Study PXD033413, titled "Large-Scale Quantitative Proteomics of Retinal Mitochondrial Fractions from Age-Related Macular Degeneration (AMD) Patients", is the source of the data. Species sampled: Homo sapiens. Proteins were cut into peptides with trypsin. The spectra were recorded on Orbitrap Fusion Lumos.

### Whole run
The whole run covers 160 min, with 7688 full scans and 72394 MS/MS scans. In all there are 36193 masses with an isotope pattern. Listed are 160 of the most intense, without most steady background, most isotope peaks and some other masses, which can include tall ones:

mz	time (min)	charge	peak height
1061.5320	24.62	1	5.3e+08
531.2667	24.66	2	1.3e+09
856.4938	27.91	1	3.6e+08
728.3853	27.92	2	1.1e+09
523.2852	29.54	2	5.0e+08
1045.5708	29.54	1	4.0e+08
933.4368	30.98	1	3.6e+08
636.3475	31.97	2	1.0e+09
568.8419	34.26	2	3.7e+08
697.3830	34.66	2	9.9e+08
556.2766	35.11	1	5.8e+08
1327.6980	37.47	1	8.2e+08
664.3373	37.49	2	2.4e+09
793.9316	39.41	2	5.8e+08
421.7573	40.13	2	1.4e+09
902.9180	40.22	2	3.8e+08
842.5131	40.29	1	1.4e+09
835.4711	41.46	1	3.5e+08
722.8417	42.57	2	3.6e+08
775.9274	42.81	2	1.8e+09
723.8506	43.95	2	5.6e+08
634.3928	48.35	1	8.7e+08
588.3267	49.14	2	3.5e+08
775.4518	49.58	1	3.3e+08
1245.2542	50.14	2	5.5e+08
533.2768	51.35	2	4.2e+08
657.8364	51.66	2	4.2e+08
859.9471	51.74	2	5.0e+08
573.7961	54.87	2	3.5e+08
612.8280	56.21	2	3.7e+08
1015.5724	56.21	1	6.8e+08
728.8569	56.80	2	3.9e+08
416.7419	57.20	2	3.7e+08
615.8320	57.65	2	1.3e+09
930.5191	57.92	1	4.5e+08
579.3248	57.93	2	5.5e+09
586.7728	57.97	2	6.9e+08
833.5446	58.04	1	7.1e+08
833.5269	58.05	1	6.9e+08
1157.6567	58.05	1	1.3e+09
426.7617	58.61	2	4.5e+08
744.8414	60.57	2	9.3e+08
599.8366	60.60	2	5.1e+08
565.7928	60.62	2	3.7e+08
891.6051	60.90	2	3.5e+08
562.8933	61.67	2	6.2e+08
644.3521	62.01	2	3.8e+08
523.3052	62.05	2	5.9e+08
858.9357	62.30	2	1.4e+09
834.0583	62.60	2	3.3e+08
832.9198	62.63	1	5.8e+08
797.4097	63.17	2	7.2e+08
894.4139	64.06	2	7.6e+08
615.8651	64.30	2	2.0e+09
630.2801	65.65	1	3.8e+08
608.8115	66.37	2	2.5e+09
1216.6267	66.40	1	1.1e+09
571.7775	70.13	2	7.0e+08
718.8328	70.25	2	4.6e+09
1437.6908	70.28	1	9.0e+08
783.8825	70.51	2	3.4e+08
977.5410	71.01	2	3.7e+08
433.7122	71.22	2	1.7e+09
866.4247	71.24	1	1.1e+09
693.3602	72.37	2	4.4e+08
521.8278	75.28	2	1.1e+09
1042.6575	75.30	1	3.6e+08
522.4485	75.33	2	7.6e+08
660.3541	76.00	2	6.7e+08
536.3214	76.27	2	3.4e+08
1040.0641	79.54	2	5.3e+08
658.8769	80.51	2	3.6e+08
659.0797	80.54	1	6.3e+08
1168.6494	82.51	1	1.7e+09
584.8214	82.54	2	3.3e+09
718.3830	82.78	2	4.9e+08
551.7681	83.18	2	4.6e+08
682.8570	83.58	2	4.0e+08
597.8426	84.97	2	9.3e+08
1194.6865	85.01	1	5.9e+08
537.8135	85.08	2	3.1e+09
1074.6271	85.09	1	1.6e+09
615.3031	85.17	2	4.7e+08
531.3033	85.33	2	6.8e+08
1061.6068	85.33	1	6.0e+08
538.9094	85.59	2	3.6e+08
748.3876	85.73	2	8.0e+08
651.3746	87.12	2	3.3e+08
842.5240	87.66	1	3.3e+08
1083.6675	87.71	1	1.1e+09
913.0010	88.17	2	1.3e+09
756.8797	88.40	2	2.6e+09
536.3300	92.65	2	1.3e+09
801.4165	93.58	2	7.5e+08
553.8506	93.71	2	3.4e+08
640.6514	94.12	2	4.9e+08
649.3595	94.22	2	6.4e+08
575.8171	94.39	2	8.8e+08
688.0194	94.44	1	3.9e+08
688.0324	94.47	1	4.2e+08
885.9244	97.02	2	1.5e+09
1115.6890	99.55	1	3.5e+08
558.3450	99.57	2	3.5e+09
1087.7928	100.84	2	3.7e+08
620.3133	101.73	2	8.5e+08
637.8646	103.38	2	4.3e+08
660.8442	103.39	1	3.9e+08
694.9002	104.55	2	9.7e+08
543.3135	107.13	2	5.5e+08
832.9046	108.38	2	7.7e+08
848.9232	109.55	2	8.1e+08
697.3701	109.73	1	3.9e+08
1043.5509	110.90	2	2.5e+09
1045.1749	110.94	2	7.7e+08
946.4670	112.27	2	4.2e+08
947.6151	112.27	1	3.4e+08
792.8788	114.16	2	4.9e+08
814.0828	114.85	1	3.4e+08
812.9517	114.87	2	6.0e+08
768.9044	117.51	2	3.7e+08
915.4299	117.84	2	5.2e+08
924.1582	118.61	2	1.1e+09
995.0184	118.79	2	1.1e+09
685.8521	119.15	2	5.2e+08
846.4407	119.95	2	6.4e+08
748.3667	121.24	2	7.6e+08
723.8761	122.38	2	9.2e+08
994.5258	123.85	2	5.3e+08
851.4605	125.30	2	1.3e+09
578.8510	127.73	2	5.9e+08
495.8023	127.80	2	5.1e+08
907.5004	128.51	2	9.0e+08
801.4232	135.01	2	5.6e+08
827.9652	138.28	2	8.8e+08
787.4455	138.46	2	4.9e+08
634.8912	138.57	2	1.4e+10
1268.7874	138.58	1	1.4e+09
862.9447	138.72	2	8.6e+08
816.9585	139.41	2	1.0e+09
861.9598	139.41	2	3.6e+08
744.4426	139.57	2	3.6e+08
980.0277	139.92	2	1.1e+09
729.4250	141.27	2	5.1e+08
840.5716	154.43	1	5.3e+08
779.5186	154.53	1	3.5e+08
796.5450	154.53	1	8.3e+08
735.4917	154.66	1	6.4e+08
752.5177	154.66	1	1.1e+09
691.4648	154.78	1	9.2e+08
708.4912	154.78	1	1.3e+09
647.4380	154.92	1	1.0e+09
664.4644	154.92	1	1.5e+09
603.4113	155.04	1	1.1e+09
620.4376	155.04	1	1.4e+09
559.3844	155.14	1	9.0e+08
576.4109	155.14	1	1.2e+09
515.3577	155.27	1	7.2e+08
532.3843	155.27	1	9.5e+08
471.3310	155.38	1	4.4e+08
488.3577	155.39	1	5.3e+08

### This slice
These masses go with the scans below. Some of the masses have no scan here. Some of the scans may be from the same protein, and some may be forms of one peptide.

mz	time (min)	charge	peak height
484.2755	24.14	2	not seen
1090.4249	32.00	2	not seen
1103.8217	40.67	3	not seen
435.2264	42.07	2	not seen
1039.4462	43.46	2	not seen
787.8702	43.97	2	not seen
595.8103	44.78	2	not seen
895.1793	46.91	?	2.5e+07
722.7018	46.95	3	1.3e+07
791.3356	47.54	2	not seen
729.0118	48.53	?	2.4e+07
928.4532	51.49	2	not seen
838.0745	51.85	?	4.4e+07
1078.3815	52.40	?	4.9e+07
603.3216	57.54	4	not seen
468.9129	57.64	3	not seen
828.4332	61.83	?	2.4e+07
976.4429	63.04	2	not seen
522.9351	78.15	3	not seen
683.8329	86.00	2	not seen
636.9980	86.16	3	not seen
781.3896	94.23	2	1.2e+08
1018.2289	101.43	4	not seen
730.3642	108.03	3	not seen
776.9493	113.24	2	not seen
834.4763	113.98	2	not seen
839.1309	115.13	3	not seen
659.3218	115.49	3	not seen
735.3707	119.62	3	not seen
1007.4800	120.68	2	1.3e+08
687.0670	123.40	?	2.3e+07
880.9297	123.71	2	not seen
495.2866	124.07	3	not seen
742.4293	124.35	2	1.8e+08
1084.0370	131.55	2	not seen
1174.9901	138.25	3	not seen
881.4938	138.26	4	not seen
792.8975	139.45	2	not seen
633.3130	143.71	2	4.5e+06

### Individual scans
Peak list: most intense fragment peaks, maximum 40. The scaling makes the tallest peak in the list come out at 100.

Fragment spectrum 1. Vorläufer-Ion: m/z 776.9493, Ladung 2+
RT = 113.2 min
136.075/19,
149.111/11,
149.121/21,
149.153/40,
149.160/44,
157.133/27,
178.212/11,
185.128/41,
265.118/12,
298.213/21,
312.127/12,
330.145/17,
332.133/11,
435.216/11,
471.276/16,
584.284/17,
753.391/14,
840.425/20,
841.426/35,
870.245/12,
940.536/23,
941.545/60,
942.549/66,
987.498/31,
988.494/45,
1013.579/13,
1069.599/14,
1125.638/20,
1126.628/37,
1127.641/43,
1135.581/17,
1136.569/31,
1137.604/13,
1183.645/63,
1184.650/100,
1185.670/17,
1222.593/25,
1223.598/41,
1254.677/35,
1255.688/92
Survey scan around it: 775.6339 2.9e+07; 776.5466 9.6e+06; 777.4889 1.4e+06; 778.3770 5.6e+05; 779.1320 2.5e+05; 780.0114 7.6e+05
Sequence: no reliable match

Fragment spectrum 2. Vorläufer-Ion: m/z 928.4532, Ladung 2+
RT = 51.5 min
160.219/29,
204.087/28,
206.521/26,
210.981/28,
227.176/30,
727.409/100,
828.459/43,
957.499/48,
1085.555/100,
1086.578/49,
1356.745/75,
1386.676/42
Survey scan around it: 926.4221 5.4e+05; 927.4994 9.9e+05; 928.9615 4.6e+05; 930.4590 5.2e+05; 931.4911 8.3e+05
Sequence: IIEDGDGAGAETPVIENR
Probability: 0.90
Also possible: none
Source protein: a variant or close relative of Pericentriolar material 1 protein (PCM1, Q15154)
Identified fragments: 227.176 b2, 727.409 y6, 828.459 y7, 957.499 y8, 1085.555 y10

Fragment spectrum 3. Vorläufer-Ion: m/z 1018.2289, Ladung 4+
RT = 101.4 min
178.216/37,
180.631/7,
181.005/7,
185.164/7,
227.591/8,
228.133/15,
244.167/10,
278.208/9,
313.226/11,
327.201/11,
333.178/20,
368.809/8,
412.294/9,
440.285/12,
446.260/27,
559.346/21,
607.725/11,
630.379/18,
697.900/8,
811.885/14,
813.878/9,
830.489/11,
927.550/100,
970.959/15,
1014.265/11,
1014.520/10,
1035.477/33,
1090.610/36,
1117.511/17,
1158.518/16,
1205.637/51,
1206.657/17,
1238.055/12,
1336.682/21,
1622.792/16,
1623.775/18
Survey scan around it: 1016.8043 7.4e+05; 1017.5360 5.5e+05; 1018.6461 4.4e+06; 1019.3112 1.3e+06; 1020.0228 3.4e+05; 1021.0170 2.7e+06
Sequence: LGGLVQPHDGQC[Carbamidomethyl]HLNEANEYTASNQMDYPSLALLGEK
Probability: 0.90
Also possible: none
Source protein: Integrin beta-5 (ITGB5, P18084)
Identified fragments: 228.133 b3, 327.201 internal-GGLV, 333.178 y3, 440.285 b5, 446.260 y4, 559.346 y5, 630.379 y6, 813.878 b15++, 830.489 y8, 927.550 y9, 970.959 b18++, 1035.477 b19++, 1090.610 y10, 1158.518 b21-H2O++, 1205.637 y11, 1238.055 b23-NH3++, 1336.682 y12

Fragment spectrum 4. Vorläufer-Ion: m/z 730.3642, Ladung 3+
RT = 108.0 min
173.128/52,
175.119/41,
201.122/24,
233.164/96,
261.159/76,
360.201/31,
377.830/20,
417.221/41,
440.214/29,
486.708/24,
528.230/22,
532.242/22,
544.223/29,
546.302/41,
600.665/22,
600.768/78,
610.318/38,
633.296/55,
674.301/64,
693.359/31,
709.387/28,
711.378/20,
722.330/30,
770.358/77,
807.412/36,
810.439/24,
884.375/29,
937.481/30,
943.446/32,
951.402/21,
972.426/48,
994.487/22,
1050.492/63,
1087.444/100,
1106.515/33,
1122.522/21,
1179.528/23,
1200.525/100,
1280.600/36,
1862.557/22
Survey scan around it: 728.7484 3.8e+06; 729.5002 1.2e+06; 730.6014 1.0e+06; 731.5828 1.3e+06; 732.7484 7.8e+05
Sequence: SLPGGLDAVVTEGGENFSVGQR
Probability: 0.99
Also possible: none
Source protein: ATP-binding cassette sub-family C member 9 (ABCC9, O60706)
Identified fragments: 173.128 a2, 175.119 y1, 201.122 b2, 360.201 y3, 440.214 internal-PGGLD, 546.302 y5, 693.359 y6, 711.378 b8, 807.412 y7, 810.439 b9, 1050.492 y10, 1179.528 y11, 1280.600 y12

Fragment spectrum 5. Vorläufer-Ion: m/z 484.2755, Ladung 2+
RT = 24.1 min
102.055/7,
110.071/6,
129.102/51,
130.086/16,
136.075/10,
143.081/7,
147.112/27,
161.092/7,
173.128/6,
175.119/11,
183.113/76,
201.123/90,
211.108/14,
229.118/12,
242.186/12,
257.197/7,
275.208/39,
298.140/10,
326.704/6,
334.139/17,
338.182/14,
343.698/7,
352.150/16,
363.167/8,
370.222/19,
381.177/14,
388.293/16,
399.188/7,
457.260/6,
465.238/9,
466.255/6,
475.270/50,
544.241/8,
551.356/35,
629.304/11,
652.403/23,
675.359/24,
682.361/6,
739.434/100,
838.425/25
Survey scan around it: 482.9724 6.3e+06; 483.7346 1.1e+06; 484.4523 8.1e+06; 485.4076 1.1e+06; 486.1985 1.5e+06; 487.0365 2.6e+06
Sequence: EVSTYIKK
Probability: 0.99
Also possible: none
Source protein: Elongation factor 1-alpha 1 (EEF1A1, P68104) (or a close relative)
Identified fragments: 102.055 a1, 129.102 y1-H2O, 130.086 y1-NH3, 136.075 Imm-Y, 147.112 y1, 201.123 a2, 211.108 b2-H2O, 229.118 b2, 242.186 internal-IK, 257.197 y2-H2O, 275.208 y2, 298.140 b3-H2O, 326.704 y5++, 334.139 internal-STY-H2O, 352.150 internal-STY, 370.222 y6++, 388.293 y3, 399.188 b4-H2O, 475.270 parent-H2O++, 551.356 y4, 652.403 y5, 739.434 y6

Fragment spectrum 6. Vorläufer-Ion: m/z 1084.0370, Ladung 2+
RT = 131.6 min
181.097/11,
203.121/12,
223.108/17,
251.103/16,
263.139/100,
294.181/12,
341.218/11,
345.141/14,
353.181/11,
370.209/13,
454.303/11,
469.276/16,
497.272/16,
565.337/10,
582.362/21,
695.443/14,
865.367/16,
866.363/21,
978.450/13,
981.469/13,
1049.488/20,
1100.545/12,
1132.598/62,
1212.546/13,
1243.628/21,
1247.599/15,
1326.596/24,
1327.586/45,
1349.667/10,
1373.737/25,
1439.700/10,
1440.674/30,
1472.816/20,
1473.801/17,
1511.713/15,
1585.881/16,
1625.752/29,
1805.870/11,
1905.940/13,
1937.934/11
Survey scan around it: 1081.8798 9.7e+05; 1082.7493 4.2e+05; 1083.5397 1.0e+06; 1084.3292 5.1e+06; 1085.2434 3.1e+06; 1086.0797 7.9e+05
Sequence: SYVPLAHSSSAFTITDQVPF
Probability: 0.85
Also possible: none
Source protein: Melanocyte protein PMEL (PMEL, P40967)
Identified fragments: 223.108 a2, 251.103 b2, 263.139 y2, 345.141 internal-TDQ, 1100.545 b11, 1247.599 b12, 1805.870 b17

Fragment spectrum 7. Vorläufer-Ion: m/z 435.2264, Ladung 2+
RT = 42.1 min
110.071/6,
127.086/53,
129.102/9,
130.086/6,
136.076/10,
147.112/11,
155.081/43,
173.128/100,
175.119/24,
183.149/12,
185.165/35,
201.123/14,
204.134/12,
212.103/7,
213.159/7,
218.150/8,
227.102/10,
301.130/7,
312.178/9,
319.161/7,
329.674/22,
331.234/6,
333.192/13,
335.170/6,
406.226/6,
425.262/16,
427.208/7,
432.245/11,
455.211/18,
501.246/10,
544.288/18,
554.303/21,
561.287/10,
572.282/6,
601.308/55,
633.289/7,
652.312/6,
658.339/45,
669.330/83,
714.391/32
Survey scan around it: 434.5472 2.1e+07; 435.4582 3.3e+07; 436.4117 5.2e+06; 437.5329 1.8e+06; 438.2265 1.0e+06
Sequence: SIEDLHR
Probability: 0.75
Also possible: SLEDIHR (confidence 0.10)
I/L variants: identical fragment masses.
Source protein: Formin-like protein 2 (FMNL2, Q96PY5) (or a close relative)
Identified fragments (top candidate): 110.071 Imm-H, 173.128 a2, 175.119 y1, 201.123 b2, 312.178 y2, 335.170 y5++, 425.262 y3, 669.330 y5

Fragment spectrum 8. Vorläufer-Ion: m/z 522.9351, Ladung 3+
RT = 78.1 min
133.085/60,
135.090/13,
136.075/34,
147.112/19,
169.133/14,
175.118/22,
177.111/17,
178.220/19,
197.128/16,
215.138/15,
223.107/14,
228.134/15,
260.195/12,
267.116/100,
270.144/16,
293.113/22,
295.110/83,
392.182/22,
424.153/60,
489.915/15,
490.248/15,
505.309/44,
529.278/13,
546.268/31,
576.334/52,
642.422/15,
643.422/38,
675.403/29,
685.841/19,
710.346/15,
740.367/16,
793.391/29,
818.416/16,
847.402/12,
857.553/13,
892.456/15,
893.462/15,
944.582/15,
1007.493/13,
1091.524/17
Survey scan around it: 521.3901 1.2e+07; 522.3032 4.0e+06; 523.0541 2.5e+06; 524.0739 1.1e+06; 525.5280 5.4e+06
Sequence: VPSYLNYHFLGEK
Probability: 0.90
Also possible: none
Source protein: Frizzled-1 (FZD1, Q9UP38)
Identified fragments: 136.075 Imm-Y, 147.112 y1, 169.133 a2, 197.128 b2, 489.915 y12+++, 490.248 y12+++ iso1, 685.841 y11++, 893.462 y7, 1007.493 y8
Apparently also in the isolation window: FKGPFTDVVTTNLK, charge 3, m/z 522.95; its peaks: 260.195 y2, 576.334 y5, 675.403 y6, 793.391 b7, 892.456 b8

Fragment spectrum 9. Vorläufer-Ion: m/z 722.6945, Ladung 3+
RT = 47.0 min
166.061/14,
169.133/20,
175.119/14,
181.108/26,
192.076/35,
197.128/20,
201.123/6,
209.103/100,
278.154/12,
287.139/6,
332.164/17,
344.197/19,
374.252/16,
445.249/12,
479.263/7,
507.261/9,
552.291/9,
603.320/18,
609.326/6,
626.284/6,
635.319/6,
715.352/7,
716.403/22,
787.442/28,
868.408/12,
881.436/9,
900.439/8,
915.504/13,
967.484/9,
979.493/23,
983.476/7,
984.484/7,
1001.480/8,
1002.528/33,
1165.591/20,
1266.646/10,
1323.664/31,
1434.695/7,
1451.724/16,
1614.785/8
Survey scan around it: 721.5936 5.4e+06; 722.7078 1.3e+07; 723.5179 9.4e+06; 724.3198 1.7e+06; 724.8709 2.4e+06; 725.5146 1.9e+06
Sequence: AHPVFYQGTYSQALNDAKR
Probability: 0.99
Also possible: none
Source protein: FAS-associated factor 2 (FAF2, Q96CS3)
Identified fragments: 169.133 internal-PV-CO, 175.119 y1, 181.108 a2, 197.128 internal-PV, 209.103 b2, 344.197 internal-PVF, 374.252 y3, 507.261 internal-PVFY, 552.291 b5, 603.320 y5, 626.284 b11++, 635.319 internal-PVFYQ, 715.352 b6, 716.403 y6, 787.442 y7, 881.436 y15++, 900.439 b8, 915.504 y8, 979.493 y17++, 983.476 b9-H2O, 984.484 b9-H2O iso1, 1001.480 b9, 1002.528 y9, 1165.591 y10, 1266.646 y11, 1323.664 y12, 1434.695 y13-NH3, 1451.724 y13, 1614.785 y14

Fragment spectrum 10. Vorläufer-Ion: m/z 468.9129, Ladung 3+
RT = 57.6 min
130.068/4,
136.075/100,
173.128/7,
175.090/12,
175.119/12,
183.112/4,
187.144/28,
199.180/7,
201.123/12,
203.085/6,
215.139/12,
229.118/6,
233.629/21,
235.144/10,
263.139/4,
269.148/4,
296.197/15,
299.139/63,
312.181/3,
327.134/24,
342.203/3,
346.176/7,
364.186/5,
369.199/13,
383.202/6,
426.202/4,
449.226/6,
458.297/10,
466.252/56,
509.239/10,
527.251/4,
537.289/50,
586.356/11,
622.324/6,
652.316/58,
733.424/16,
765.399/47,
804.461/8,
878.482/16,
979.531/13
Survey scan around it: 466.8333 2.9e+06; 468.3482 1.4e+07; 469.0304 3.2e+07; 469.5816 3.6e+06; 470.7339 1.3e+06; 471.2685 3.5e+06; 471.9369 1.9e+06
Sequence: YYVTIIDAPGHR
Probability: 0.99
Also possible: none
Source protein: Elongation factor 1-alpha 1 (EEF1A1, P68104) (or a close relative)
Identified fragments: 136.075 Imm-Y, 173.128 internal-VT-CO, 175.119 y1, 183.112 internal-VT-H2O, 187.144 internal-TI-CO, 201.123 internal-VT, 215.139 internal-TI, 229.118 internal-ID, 233.629 y4++, 235.144 internal-YV-CO, 263.139 internal-YV, 269.148 y5++, 299.139 a2, 312.181 y2, 327.134 b2, 342.203 internal-IID, 346.176 internal-YVT-H2O, 364.186 internal-YVT, 369.199 y3, 383.202 y7++, 426.202 b3, 449.226 y4-NH3, 466.252 y4, 509.239 b4-H2O, 527.251 b4, 537.289 y5, 622.324 b5-H2O, 652.316 y6, 765.399 y7, 878.482 y8, 979.531 y9
Apparently also in the isolation window: MAFGAPLTK, charge 2, m/z 468.25; its peaks: 203.085 b2, 458.297 y4, 586.356 y6, 733.424 y7, 804.461 y8

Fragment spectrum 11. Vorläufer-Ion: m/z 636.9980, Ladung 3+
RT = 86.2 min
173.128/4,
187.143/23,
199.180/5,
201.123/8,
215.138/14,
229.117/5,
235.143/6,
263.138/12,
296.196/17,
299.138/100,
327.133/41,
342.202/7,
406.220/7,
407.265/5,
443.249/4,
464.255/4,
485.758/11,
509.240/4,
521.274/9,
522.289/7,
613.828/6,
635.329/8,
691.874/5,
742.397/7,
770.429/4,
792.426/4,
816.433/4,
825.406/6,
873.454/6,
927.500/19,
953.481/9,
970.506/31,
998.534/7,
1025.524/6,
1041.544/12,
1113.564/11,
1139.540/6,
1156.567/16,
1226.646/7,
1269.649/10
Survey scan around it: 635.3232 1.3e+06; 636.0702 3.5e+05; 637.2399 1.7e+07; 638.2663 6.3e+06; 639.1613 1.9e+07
Relative to scan 10, the neutral mass is about 504.26 Da heavier. Recurring here: scan 10's b2. Moved by the same mass, divided by the ion's charge: scan 10's y2 to 816.433 (y6 here), y3 to 873.454 (y7 here), y4 to 970.506 (y8 here), y4++ to 485.758 (y8++ here), y5 to 1041.544 (y9 here).
Sequence: YYVTIIDAPGHR[Deamidated]DFIK
Probability: 0.90
Also possible: none
Source protein: Elongation factor 1-alpha 1 (EEF1A1, P68104) (or a close relative)
Identified fragments: 173.128 internal-VT-CO, 187.143 internal-TI-CO, 201.123 internal-VT, 215.138 internal-TI, 229.117 internal-ID, 235.143 internal-YV-CO, 263.138 internal-YV, 299.138 a2, 327.133 b2, 342.202 internal-IID, 407.265 y3, 443.249 internal-TIID, 485.758 y8++, 509.240 b4-H2O, 521.274 y9++, 522.289 y4, 635.329 y11++, 691.874 y12++, 742.397 y13++, 816.433 y6, 825.406 b14++, 873.454 y7, 953.481 y8-NH3, 970.506 y8, 1041.544 y9, 1139.540 y10-NH3, 1156.567 y10, 1269.649 y11

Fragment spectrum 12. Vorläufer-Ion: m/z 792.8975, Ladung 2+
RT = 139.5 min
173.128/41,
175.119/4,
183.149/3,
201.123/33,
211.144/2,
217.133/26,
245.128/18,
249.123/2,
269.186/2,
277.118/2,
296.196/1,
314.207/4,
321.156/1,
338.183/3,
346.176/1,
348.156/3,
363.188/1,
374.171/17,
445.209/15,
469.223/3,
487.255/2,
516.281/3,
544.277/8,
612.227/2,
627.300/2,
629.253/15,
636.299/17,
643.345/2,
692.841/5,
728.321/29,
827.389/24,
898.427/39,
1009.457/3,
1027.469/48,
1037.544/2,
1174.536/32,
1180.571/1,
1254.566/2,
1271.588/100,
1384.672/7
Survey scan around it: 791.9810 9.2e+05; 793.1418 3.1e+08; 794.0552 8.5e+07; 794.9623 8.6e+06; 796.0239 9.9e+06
Sequence: SILPFEAVVC[Carbamidomethyl]MYR
Probability: 0.99
Also possible: none
Source protein: Retinol dehydrogenase 10 (RDH10, Q8IZV5)
Identified fragments: 173.128 a2, 175.119 y1, 183.149 internal-LP-CO, 201.123 b2, 211.144 internal-LP, 217.133 internal-PF-CO, 245.128 internal-PF, 249.123 internal-FE-CO, 277.118 internal-FE, 296.196 b3-H2O, 314.207 b3, 321.156 y2-NH3, 338.183 y2, 348.156 internal-FEA, 374.171 internal-PFE, 445.209 internal-PFEA, 469.223 y3, 487.255 internal-LPFE, 544.277 internal-PFEAV, 612.227 y4-NH3, 629.253 y4, 636.299 y10++, 643.345 internal-PFEAVV, 692.841 y11++, 728.321 y5, 827.389 y6, 898.427 y7, 1009.457 y8-H2O, 1027.469 y8, 1174.536 y9, 1254.566 y10-NH3, 1271.588 y10, 1384.672 y11

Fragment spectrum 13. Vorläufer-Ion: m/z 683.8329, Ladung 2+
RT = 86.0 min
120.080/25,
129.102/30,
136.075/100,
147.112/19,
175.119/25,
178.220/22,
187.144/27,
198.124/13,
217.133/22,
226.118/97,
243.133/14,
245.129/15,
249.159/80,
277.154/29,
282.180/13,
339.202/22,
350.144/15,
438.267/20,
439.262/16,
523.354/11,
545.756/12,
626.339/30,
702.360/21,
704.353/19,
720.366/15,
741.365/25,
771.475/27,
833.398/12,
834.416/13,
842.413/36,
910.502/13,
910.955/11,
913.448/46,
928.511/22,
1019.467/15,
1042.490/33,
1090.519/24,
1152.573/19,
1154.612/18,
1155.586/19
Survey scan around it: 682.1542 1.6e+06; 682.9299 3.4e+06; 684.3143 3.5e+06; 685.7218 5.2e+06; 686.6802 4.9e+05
Sequence: LYAWEHIFC[Carbamidomethyl]K
Probability: 0.99
Also possible: none
Source protein: ATP-binding cassette sub-family C member 9 (ABCC9, O60706)
Identified fragments: 120.080 Imm-F, 129.102 y1-H2O, 136.075 Imm-Y, 147.112 y1, 249.159 a2, 277.154 b2, 545.756 y8++, 704.353 y5, 833.398 y6, 913.448 b7, 1019.467 y7, 1090.519 y8
Apparently also in the isolation window: IYPQIPDHLKEPFLEATDNSHLR, charge 4, m/z 684.10; its peaks: 175.119 y1, 626.339 y5, 741.365 y6, 842.413 y7, 1042.490 y9

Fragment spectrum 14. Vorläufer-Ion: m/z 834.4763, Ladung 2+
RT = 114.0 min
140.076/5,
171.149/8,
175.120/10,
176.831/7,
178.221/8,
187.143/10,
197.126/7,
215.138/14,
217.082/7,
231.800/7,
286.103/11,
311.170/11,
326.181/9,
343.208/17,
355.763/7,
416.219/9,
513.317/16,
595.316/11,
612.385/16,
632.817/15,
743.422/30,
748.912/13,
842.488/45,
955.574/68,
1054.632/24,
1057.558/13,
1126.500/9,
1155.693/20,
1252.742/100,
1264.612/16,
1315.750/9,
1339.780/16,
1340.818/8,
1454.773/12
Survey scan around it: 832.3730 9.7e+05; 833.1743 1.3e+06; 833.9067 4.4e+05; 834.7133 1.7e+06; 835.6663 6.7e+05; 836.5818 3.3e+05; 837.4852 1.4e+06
Sequence: LTNSPTVIVMVGLPAR
Probability: 0.99
Also possible: none
Source protein: 6-phosphofructo-2-kinase/fructose-2,6-bisphosphatase 3 (PFKFB3, Q16875)
Identified fragments: 175.120 y1, 187.143 a2, 197.126 b2-H2O, 215.138 b2, 311.170 b3-H2O, 326.181 y3-NH3, 343.208 y3, 416.219 b4, 513.317 y5, 612.385 y6, 743.422 y7, 842.488 y8, 955.574 y9, 1054.632 y10, 1155.693 y11, 1252.742 y12, 1339.780 y13

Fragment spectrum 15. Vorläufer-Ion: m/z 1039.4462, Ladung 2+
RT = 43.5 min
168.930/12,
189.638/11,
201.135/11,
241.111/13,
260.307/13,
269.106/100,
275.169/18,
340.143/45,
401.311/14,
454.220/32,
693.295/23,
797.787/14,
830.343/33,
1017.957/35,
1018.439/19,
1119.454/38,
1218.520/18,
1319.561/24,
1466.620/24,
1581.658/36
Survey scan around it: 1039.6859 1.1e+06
Sequence: MHARDFTVSAMHGDMDQK via the M+1 peak
Probability: 0.90
Also possible: none
Source protein: Eukaryotic initiation factor 4A-I (EIF4A1, P60842)
Identified fragments: 241.111 a2, 269.106 b2, 275.169 y2, 340.143 b3, 693.295 y6, 830.343 y7, 1119.454 y10, 1218.520 y11, 1319.561 y12, 1466.620 y13, 1581.658 y14

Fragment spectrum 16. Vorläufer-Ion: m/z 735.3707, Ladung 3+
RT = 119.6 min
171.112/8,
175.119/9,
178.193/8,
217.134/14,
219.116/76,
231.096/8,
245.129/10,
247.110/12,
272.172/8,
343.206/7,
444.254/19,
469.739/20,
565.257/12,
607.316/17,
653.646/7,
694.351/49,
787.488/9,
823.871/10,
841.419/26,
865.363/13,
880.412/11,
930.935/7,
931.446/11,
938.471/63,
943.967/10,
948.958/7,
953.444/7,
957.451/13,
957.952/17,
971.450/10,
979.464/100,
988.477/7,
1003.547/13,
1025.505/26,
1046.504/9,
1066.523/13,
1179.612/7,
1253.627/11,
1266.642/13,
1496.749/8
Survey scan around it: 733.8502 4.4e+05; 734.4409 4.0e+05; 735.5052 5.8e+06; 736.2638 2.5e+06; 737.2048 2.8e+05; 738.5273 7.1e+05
Sequence: LGFGSFVDKDISPFSYTAPR
Probability: 0.99
Also possible: none
Source protein: Integrin beta-5 (ITGB5, P18084)
Identified fragments: 171.112 b2, 175.119 y1, 217.134 internal-PF-CO, 245.129 internal-PF, 272.172 y2, 343.206 y3, 444.254 y4, 469.739 y8++, 607.316 y5, 694.351 y6, 841.419 y7, 931.446 b17++, 938.471 y8, 943.967 y17++, 957.952 b18-H2O++, 1025.505 y9, 1066.523 b10, 1179.612 b11, 1253.627 y11, 1266.642 b12, 1496.749 y13

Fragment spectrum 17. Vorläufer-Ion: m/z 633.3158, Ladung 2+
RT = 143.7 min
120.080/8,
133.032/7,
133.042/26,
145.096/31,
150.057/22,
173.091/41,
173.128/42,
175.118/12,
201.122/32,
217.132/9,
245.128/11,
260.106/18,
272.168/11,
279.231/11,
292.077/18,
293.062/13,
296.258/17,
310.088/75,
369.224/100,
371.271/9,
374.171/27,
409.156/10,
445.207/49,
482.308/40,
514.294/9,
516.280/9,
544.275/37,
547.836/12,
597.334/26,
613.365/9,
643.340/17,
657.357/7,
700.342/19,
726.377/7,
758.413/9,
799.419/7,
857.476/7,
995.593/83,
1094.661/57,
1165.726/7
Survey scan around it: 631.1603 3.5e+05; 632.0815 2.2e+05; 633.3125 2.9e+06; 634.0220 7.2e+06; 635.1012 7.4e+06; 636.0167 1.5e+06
Compared with scan 12, the neutral mass is about 319.16 Da lighter. Shared peaks include scan 12's b2. Moved by the same mass: scan 12's y3 to 150.057 (y1 here), y4 to 310.088 (y2 here), y5 to 409.156 (y3 here).
Sequence: SILPFEAVVC[Carbamidomethyl]M
Probability: 0.99
Also possible: none
Source protein: Retinol dehydrogenase 10 (RDH10, Q8IZV5)
Identified fragments: 120.080 Imm-F, 133.042 Imm-C(cam), 150.057 y1, 173.128 a2, 201.122 b2, 292.077 y2-H2O, 310.088 y2, 374.171 internal-PFE, 409.156 y3, 445.207 internal-PFEA, 544.275 internal-PFEAV, 643.340 internal-PFEAVV, 758.413 b7, 857.476 b8

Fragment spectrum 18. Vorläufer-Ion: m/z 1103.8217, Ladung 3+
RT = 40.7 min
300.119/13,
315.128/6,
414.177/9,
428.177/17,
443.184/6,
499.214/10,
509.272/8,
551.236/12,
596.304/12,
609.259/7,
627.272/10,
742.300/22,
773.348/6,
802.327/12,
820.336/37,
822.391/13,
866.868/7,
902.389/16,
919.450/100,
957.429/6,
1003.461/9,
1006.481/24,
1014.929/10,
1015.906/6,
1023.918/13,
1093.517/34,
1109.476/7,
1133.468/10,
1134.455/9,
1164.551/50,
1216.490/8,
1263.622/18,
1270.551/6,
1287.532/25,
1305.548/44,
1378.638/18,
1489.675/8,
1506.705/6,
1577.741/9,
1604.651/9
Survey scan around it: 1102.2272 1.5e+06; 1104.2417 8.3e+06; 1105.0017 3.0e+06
Sequence: EFHHGPDPTDTAP[Oxidation]GEQAQDVASSPPESSFQK
Probability: 0.70
Also possible: none
Source protein: Endoplasmic reticulum resident protein 44 (ERP44, Q9BS26), if the peptide is right
Identified fragments: 300.119 internal-P[Oxidation]GE, 315.128 internal-GEQ, 414.177 b3, 428.177 internal-P[Oxidation]GEQ, 499.214 internal-P[Oxidation]GEQA, 509.272 y4, 551.236 b4, 596.304 y5, 627.272 internal-P[Oxidation]GEQAQ, 802.327 b7-H2O, 820.336 b7, 822.391 y7, 866.868 b16++, 902.389 b17++, 919.450 y8, 1006.481 y9, 1014.929 b19-H2O++, 1023.918 b19++, 1093.517 y10, 1133.468 b10, 1164.551 y11, 1216.490 b11-H2O, 1263.622 y12, 1287.532 b12-H2O, 1305.548 b12, 1378.638 y13, 1489.675 y14-NH3, 1506.705 y14, 1577.741 y15, 1604.651 b15

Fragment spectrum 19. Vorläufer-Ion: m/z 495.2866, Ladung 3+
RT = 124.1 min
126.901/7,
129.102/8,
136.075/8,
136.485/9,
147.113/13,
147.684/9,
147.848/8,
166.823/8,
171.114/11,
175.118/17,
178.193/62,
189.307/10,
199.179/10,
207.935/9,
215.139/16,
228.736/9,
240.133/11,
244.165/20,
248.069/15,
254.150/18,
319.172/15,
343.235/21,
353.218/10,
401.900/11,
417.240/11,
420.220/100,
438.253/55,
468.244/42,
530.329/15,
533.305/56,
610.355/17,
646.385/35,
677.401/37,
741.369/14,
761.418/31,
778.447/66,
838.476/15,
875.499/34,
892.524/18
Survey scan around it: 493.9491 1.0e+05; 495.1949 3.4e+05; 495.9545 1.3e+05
Sequence: LTGVPAALDLITSGR
Probability: 0.99
Also possible: none
Source protein: Peroxisomal bifunctional enzyme (EHHADH, Q08426)
Identified fragments: 175.118 y1, 215.139 b2, 240.133 internal-PAA, 244.165 a3, 254.150 b3-H2O, 319.172 y3, 353.218 b4-H2O, 420.220 y4, 468.244 internal-PAALD, 533.305 y5, 610.355 b7, 646.385 y6, 761.418 y7

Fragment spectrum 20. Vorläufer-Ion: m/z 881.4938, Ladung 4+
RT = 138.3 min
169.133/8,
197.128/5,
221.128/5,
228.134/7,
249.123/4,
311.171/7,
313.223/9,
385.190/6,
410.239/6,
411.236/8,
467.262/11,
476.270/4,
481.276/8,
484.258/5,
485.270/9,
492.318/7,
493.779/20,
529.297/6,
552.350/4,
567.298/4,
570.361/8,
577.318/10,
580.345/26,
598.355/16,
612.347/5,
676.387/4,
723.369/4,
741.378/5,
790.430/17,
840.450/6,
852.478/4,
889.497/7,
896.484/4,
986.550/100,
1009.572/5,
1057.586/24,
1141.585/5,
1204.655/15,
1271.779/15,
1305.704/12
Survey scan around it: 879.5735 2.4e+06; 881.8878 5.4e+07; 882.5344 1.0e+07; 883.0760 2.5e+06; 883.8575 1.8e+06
Sequence: IGGIGTVPVGR[Deamidated]VETGVLKPGMVVTFAPVNVTTEVK
Probability: 0.40
Also possible: none
Source protein: Elongation factor 1-alpha 1 (EEF1A1, P68104) (or a close relative), if the peptide is right
Identified fragments: 169.133 internal-VP-CO, 197.128 internal-VP, 221.128 internal-TF-CO, 228.134 b3, 249.123 internal-TF, 311.171 internal-PVN, 385.190 internal-PGMV, 410.239 internal-PVNV, 411.236 internal-PVGR[Deamidated], 476.270 y4, 481.276 b6-H2O, 484.258 internal-PGMVV, 485.270 y9-NH3++, 493.779 y9++, 529.297 y10++, 570.361 a7, 577.318 y5, 580.345 b7-H2O, 598.355 b7, 676.387 y6, 790.430 y7, 889.497 y8, 986.550 y9, 1057.586 y10, 1204.655 y11, 1305.704 y12

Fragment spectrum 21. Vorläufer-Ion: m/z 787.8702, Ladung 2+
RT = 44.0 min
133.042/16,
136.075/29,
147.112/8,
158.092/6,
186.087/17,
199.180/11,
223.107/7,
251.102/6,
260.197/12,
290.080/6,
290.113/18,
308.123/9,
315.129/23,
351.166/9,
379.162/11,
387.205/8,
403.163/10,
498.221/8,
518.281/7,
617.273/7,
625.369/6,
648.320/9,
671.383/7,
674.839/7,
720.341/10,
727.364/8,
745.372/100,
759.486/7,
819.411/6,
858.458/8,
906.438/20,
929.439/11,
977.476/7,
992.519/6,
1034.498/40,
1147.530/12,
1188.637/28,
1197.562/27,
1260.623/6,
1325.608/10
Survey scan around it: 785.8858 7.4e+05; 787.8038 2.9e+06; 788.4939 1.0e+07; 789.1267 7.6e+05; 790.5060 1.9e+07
Sequence: NAELC[Carbamidomethyl]EIPPTSDTK
Probability: 0.99
Also possible: none
Source protein: UBX domain-containing protein 4 (UBXN4, Q92575)
Identified fragments: 133.042 Imm-C(cam), 147.112 y1, 158.092 a2, 186.087 b2, 315.129 b3, 403.163 internal-ELC[Carbamidomethyl], 498.221 internal-PPTSD, 648.320 y6, 727.364 y7-H2O, 745.372 y7, 858.458 y8, 1147.530 y10, 1260.623 y11
Apparently also in the isolation window: YSGAYGASVSDEELK, charge 2, m/z 788.36; its peaks: 251.102 b2, 260.197 y2, 308.123 b3, 379.162 b4, 518.281 y4, 720.341 y6, 819.411 y7, 906.438 y8, 977.476 y9, 1034.498 y10, 1197.562 y11

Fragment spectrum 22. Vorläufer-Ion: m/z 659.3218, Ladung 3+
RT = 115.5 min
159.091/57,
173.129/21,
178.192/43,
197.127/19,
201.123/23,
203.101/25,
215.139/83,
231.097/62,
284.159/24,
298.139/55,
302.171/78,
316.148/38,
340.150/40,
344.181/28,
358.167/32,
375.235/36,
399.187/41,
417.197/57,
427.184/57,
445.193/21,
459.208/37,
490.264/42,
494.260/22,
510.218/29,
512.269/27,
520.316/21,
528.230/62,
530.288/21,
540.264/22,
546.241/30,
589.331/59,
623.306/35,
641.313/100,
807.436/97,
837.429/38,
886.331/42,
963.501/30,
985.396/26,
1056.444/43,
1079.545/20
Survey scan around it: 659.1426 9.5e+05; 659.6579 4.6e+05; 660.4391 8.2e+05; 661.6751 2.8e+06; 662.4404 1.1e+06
Sequence: VGC[Carbamidomethyl]NPNEDVAIFAVDSLR
Probability: 0.90
Also possible: none
Source protein: Brefeldin A-inhibited guanine nucleotide-exchange protein 2 (ARFGEF2, Q9Y6D5) (or a close relative)
Identified fragments: 298.139 internal-DSL-H2O, 316.148 internal-DSL, 375.235 y3, 490.264 y4, 510.218 b5-H2O, 528.230 b5, 589.331 y5, 807.436 y7, 886.331 b8, 985.396 b9, 1056.444 b10

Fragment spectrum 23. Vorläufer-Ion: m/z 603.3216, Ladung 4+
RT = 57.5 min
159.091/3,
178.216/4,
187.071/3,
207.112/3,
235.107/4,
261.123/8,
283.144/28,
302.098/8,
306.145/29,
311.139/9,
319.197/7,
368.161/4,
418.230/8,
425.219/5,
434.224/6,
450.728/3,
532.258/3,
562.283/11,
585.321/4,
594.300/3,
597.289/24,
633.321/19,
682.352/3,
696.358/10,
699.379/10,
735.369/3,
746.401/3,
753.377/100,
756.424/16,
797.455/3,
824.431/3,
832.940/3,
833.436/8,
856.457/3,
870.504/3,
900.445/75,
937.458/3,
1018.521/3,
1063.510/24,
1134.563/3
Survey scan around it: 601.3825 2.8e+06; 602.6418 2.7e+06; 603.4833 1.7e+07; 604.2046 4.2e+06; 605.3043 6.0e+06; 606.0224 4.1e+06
Sequence: KLASQGNPPLKEWQSLAGSPSSK
Probability: 0.90
Also possible: none
Source protein: Peroxisomal bifunctional enzyme (EHHADH, Q08426)
Identified fragments: 159.091 Imm-W, 418.230 y4, 562.283 y6, 633.321 y7, 682.352 b7-NH3, 699.379 b7, 746.401 y8, 824.431 b15-NH3++, 832.940 b15++, 833.436 y9, 856.457 y16++
Apparently also in the isolation window: AAYFGVYDTAK, charge 2, m/z 603.29; its peaks: 306.145 b3, 319.197 y3, 434.224 y4, 597.289 y5, 696.358 y6, 753.377 y7, 900.445 y8, 1063.510 y9

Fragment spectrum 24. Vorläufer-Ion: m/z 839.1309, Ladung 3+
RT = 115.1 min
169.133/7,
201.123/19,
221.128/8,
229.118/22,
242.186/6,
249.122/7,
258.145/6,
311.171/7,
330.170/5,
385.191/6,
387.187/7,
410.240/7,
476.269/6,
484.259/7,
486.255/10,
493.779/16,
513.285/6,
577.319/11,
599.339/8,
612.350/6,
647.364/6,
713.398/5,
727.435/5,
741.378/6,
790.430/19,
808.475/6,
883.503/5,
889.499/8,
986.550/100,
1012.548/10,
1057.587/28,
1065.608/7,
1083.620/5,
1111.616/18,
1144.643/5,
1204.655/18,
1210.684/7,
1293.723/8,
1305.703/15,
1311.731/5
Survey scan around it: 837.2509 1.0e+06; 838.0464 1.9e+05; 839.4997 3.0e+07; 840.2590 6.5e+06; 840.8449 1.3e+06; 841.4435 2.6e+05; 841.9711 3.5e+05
Sequence: VETGVLKPGMVVTFAPVNVTTEVK
Probability: 0.99
Also possible: none
Source protein: Elongation factor 1-alpha 1 (EEF1A1, P68104) (or a close relative)
Identified fragments: 201.123 a2, 221.128 internal-TF-CO, 229.118 b2, 242.186 internal-LK, 249.122 internal-TF, 258.145 internal-TGV, 311.171 internal-PVN, 385.191 internal-PGMV, 387.187 b4, 410.240 internal-PVNV, 476.269 y4, 484.259 internal-PGMVV, 486.255 b5, 493.779 y9++, 577.319 y5, 599.339 b6, 647.364 b13-H2O++, 727.435 b7, 790.430 y7, 889.499 y8, 986.550 y9, 1012.548 b10, 1057.587 y10, 1083.620 a11, 1111.616 b11, 1204.655 y11, 1210.684 b12, 1293.723 b13-H2O, 1305.703 y12, 1311.731 b13

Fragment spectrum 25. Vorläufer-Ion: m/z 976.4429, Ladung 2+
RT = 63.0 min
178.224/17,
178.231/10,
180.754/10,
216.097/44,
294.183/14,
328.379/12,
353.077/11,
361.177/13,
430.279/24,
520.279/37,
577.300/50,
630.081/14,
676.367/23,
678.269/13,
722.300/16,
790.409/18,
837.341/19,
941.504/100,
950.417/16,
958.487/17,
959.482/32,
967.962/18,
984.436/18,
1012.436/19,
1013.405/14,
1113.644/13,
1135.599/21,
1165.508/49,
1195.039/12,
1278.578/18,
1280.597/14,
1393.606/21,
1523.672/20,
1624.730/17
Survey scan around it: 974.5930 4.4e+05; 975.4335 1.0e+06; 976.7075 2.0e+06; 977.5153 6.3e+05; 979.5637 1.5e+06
Sequence: SQLTEDLGGTLDYC[Carbamidomethyl]HSR
Probability: 0.90
Also possible: none
Source protein: Guanine nucleotide exchange factor DBS (MCF2L, O15068)
Identified fragments: 216.097 b2, 722.300 y5, 837.341 y6, 950.417 y7, 1165.508 y10, 1278.578 y11, 1393.606 y12

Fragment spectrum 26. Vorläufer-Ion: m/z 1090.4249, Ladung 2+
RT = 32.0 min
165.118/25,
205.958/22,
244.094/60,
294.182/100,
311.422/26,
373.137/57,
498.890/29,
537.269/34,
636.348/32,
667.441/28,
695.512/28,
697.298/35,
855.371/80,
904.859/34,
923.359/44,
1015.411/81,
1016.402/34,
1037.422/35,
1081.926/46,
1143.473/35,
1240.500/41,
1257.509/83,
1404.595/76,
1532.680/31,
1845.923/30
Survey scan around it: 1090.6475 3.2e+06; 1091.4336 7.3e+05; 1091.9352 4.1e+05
Sequence: DQEC[Carbamidomethyl]DKFNQC[Carbamidomethyl]GTC[Carbamidomethyl]NEFK
Probability: 0.99
Also possible: none
Source protein: Cathepsin Z (CTSZ, Q9UBR2)
Identified fragments: 244.094 b2, 294.182 y2, 373.137 b3, 537.269 y4, 697.298 y5, 855.371 y7, 923.359 b7, 1015.411 y8, 1081.926 parent-NH3++, 1143.473 y9, 1257.509 y10, 1404.595 y11, 1532.680 y12

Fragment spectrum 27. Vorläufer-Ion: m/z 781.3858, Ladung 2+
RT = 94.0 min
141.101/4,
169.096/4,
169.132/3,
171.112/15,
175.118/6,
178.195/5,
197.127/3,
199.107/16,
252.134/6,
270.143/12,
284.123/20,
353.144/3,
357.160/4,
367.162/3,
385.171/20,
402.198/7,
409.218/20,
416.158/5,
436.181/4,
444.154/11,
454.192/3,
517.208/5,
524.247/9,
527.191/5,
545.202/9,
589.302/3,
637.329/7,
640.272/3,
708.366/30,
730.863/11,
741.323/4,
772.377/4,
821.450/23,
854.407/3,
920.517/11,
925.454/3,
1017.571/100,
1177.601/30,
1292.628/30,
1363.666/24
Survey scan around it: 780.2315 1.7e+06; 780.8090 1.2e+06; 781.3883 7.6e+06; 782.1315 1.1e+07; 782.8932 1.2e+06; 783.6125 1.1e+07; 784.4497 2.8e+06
Sequence: TPADC[Carbamidomethyl]PVIAIDSFR
Probability: 0.99
Also possible: none
Source protein: Endoplasmic reticulum resident protein 44 (ERP44, Q9BS26)
Identified fragments: 141.101 internal-PA-CO, 169.096 internal-PA, 169.132 internal-PV-CO, 171.112 a2, 175.118 y1, 197.127 internal-PV, 199.107 b2, 252.134 b3-H2O, 270.143 b3, 284.123 internal-PAD, 357.160 internal-C[Carbamidomethyl]PV, 367.162 b4-H2O, 385.171 b4, 409.218 y3, 444.154 internal-PADC[Carbamidomethyl], 517.208 a5, 524.247 y4, 527.191 b5-H2O, 545.202 b5, 589.302 y10++, 637.329 y5, 640.272 internal-PADC[Carbamidomethyl]PV, 708.366 y6, 730.863 y13++, 741.323 b7, 772.377 parent-H2O++, 821.450 y7, 854.407 b8, 920.517 y8, 1017.571 y9, 1177.601 y10, 1292.628 y11, 1363.666 y12

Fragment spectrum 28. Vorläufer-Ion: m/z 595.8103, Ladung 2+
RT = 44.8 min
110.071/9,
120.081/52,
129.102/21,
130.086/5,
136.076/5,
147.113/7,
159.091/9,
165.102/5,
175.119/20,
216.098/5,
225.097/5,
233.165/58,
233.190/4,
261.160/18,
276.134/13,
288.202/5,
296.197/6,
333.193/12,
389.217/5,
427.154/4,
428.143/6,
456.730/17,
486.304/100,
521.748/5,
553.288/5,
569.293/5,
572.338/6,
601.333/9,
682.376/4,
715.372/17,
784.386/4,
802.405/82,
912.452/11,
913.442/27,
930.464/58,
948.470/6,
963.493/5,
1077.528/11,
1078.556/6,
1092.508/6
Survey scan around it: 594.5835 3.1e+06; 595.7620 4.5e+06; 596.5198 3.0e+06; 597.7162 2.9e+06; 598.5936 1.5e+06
Sequence: LFQSNDPTLR
Probability: 0.99
Also possible: none
Source protein: Coatomer subunit gamma-1 (COPG1, Q9Y678)
Identified fragments: 120.081 Imm-F, 175.119 y1, 216.098 internal-QS, 233.165 a2, 261.160 b2, 276.134 internal-FQ, 288.202 y2, 389.217 b3, 456.730 y8-H2O++, 486.304 y4, 601.333 y5, 715.372 y6, 784.386 y7-H2O, 802.405 y7, 912.452 y8-H2O, 913.442 y8-NH3, 930.464 y8, 1077.528 y9

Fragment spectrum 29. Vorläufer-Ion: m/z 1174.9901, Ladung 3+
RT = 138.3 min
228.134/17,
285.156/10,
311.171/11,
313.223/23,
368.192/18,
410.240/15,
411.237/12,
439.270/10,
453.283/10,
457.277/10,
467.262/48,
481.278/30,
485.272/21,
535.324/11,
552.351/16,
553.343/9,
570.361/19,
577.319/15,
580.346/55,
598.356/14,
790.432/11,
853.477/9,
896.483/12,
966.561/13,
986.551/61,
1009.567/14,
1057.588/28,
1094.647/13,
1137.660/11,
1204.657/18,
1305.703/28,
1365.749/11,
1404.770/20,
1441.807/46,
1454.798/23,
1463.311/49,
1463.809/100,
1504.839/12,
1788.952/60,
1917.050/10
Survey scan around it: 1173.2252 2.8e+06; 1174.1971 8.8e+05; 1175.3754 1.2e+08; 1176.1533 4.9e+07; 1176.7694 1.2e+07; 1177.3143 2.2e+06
Sequence: IGGIGTVPVGR[Deamidated]VETGVLKPGMVVTFAPVNVTTEVK
Probability: 0.40
Also possible: none
Source protein: Elongation factor 1-alpha 1 (EEF1A1, P68104) (or a close relative), if the peptide is right
Identified fragments: 228.134 b3, 285.156 internal-GGIG, 311.171 internal-PVN, 410.240 internal-PVNV, 411.237 internal-PVGR[Deamidated], 481.278 b6-H2O, 570.361 a7, 577.319 y5, 580.346 b7-H2O, 598.356 b7, 790.432 y7, 986.551 y9, 1057.588 y10, 1204.657 y11, 1305.703 y12, 1404.770 y13, 1454.798 y28-NH3++, 1463.311 y28++, 1463.809 y28++ iso1, 1788.952 y17, 1917.050 y18

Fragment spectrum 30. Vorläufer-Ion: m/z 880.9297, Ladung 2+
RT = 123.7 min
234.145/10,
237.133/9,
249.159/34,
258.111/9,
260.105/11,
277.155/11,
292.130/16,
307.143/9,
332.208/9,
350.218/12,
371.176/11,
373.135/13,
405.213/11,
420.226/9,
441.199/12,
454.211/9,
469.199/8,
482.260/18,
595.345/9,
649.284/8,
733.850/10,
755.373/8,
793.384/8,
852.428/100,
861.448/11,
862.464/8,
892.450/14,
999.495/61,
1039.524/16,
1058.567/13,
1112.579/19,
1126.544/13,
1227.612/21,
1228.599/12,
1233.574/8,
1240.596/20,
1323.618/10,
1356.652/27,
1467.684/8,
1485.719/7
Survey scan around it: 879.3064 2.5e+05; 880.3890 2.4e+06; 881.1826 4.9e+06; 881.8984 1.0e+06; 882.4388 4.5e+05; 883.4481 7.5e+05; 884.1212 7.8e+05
Sequence: IYQEDIFPC[Carbamidomethyl]LTFSK
Probability: 0.99
Also possible: none
Source protein: Rab-3A-interacting protein (RAB3IP, Q96QF0)
Identified fragments: 234.145 y2, 249.159 a2, 258.111 internal-QE, 277.155 b2, 292.130 internal-YQ, 371.176 internal-PC[Carbamidomethyl]L, 373.135 internal-QED, 405.213 b3, 482.260 y4, 595.345 y5, 649.284 b5, 733.850 y12-H2O++, 755.373 y6, 852.428 y7, 999.495 y8, 1112.579 y9, 1227.612 y10, 1356.652 y11, 1467.684 y12-NH3

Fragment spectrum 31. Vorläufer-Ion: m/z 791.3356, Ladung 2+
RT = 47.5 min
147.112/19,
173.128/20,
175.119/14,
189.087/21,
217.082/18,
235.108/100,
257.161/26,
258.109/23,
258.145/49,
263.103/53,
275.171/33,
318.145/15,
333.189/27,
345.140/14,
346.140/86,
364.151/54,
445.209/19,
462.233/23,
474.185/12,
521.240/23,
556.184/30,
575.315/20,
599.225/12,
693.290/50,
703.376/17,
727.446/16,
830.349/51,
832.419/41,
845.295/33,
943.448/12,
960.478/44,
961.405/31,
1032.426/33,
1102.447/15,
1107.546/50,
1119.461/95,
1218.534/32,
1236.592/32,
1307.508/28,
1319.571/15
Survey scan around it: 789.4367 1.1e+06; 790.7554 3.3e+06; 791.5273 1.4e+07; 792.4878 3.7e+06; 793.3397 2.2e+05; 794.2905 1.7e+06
Sequence: DFTVSAMHGDMDQK
Probability: 0.99
Also possible: none
Source protein: Eukaryotic initiation factor 4A-I (EIF4A1, P60842)
Identified fragments: 147.112 y1, 235.108 a2, 257.161 y2-H2O, 258.145 y2-NH3, 263.103 b2, 275.171 y2, 346.140 b3-H2O, 364.151 b3, 445.209 b4-H2O, 521.240 y4, 693.290 y6, 830.349 y7, 1032.426 y9, 1119.461 y10, 1218.534 y11, 1307.508 b12, 1319.571 y12
Apparently also in the isolation window: SEQEFQEQLESAR, charge 2, m/z 790.86; its peaks: 175.119 y1, 217.082 b2, 333.189 y3, 345.140 b3, 462.233 y4, 474.185 b4, 575.315 y5, 703.376 y6, 832.419 y7, 960.478 y8, 1107.546 y9, 1236.592 y10

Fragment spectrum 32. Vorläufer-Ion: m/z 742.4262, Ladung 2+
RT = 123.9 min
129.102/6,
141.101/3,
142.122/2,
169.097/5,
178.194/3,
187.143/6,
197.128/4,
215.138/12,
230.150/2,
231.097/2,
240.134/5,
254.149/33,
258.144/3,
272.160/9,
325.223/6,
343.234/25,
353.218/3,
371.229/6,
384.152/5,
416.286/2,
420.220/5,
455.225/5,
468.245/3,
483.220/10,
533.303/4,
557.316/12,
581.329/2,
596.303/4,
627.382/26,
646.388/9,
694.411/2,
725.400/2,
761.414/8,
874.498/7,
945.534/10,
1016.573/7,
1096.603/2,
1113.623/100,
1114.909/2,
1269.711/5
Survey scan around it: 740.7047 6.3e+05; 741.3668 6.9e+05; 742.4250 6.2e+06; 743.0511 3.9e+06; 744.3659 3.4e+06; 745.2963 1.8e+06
Same neutral mass as scan 19, in a different charge state and at about the same time. The peaks in common include scan 19's b2, y4, y5, y6 and y7.
Sequence: LTGVPAALDLITSGR
Probability: 0.99
Also possible: none
Source protein: Peroxisomal bifunctional enzyme (EHHADH, Q08426)
Identified fragments: 141.101 internal-PA-CO, 169.097 internal-PA, 187.143 a2, 197.128 b2-H2O, 215.138 b2, 240.134 internal-PAA, 254.149 b3-H2O, 258.144 internal-TGV, 272.160 b3, 343.234 a4, 353.218 b4-H2O, 371.229 b4, 420.220 y4, 468.245 internal-PAALD, 533.303 y5, 557.316 y11++, 581.329 internal-PAALDL, 646.388 y6, 761.414 y7, 874.498 y8, 945.534 y9, 1016.573 y10, 1096.603 y11-NH3, 1113.623 y11, 1269.711 y13

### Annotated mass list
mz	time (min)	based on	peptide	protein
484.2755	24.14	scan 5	EVSTYIKK	EEF1A1 (or a close relative)
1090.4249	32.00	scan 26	DQEC[Carbamidomethyl]DKFNQC[Carbamidomethyl]GTC[Carbamidomethyl]NEFK	CTSZ
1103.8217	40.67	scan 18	EFHHGPDPTDTAP[Oxidation]GEQAQDVASSPPESSFQK (uncertain)	ERP44, if the peptide is right
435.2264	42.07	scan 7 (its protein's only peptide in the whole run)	SIEDLHR (I or L uncertain)	FMNL2 (or a close relative) (rests on one peptide)
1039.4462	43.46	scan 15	MHARDFTVSAMHGDMDQK via the M+1 peak	EIF4A1
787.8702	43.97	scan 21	NAELC[Carbamidomethyl]EIPPTSDTK	UBXN4
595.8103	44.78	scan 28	LFQSNDPTLR	COPG1
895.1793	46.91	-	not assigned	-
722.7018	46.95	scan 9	AHPVFYQGTYSQALNDAKR	FAF2
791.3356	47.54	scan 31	DFTVSAMHGDMDQK	EIF4A1
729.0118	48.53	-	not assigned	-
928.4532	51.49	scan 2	IIEDGDGAGAETPVIENR	a variant or close relative of PCM1
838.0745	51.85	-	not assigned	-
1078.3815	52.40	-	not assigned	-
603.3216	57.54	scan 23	KLASQGNPPLKEWQSLAGSPSSK	EHHADH
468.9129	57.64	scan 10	YYVTIIDAPGHR	EEF1A1 (or a close relative)
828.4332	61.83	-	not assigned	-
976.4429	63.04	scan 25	SQLTEDLGGTLDYC[Carbamidomethyl]HSR	MCF2L
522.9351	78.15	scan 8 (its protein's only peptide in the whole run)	VPSYLNYHFLGEK	FZD1 (rests on one peptide)
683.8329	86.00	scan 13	LYAWEHIFC[Carbamidomethyl]K	ABCC9
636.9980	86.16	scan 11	YYVTIIDAPGHR[Deamidated]DFIK	EEF1A1 (or a close relative)
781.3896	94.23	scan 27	TPADC[Carbamidomethyl]PVIAIDSFR	ERP44
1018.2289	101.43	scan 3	LGGLVQPHDGQC[Carbamidomethyl]HLNEANEYTASNQMDYPSLALLGEK	ITGB5
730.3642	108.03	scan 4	SLPGGLDAVVTEGGENFSVGQR	ABCC9
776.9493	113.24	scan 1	not assigned	-
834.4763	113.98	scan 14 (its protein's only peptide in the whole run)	LTNSPTVIVMVGLPAR	PFKFB3 (rests on one peptide)
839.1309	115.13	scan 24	VETGVLKPGMVVTFAPVNVTTEVK	EEF1A1 (or a close relative)
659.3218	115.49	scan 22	VGC[Carbamidomethyl]NPNEDVAIFAVDSLR	ARFGEF2 (or a close relative)
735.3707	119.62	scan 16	LGFGSFVDKDISPFSYTAPR	ITGB5
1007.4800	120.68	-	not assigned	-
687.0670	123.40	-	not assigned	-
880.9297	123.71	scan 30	IYQEDIFPC[Carbamidomethyl]LTFSK	RAB3IP
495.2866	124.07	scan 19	LTGVPAALDLITSGR	EHHADH
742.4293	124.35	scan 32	LTGVPAALDLITSGR	EHHADH
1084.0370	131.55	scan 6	SYVPLAHSSSAFTITDQVPF	PMEL
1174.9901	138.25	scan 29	IGGIGTVPVGR[Deamidated]VETGVLKPGMVVTFAPVNVTTEVK (only a guess)	EEF1A1 (or a close relative), if the peptide is right
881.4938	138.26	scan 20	IGGIGTVPVGR[Deamidated]VETGVLKPGMVVTFAPVNVTTEVK (only a guess)	EEF1A1 (or a close relative), if the peptide is right
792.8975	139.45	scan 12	SILPFEAVVC[Carbamidomethyl]MYR	RDH10
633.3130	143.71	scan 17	SILPFEAVVC[Carbamidomethyl]M	RDH10

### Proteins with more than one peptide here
- Scans 3 and 16: 2 peptides of Integrin beta-5 (ITGB5, P18084). These scans cover residues 177-196 and 289-325 of its 799 residues.
- Scans 4 and 13: 2 peptides of ATP-binding cassette sub-family C member 9 (ABCC9, O60706). These scans cover residues 507-516 and 1433-1454 of its 1549 residues.
- Scans 5, 10, 11 and 24: 4 peptides of Elongation factor 1-alpha 1 (EEF1A1, P68104). These scans cover residues 85-100, 173-180 and 267-290 of its 462 residues. Each could also come from a close relative. Scans 20 and 29 may belong here too.
- Scans 12 and 17: 2 peptides of Retinol dehydrogenase 10 (RDH10, Q8IZV5). These scans cover residues 301-313 of its 341 residues.
- Scans 15 and 31: 2 peptides of Eukaryotic initiation factor 4A-I (EIF4A1, P60842). These scans cover residues 292-309 of its 406 residues.
- Scans 19, 23 and 32: 2 peptides of Peroxisomal bifunctional enzyme (EHHADH, Q08426). These scans cover residues 142-156 and 700-722 of its 723 residues.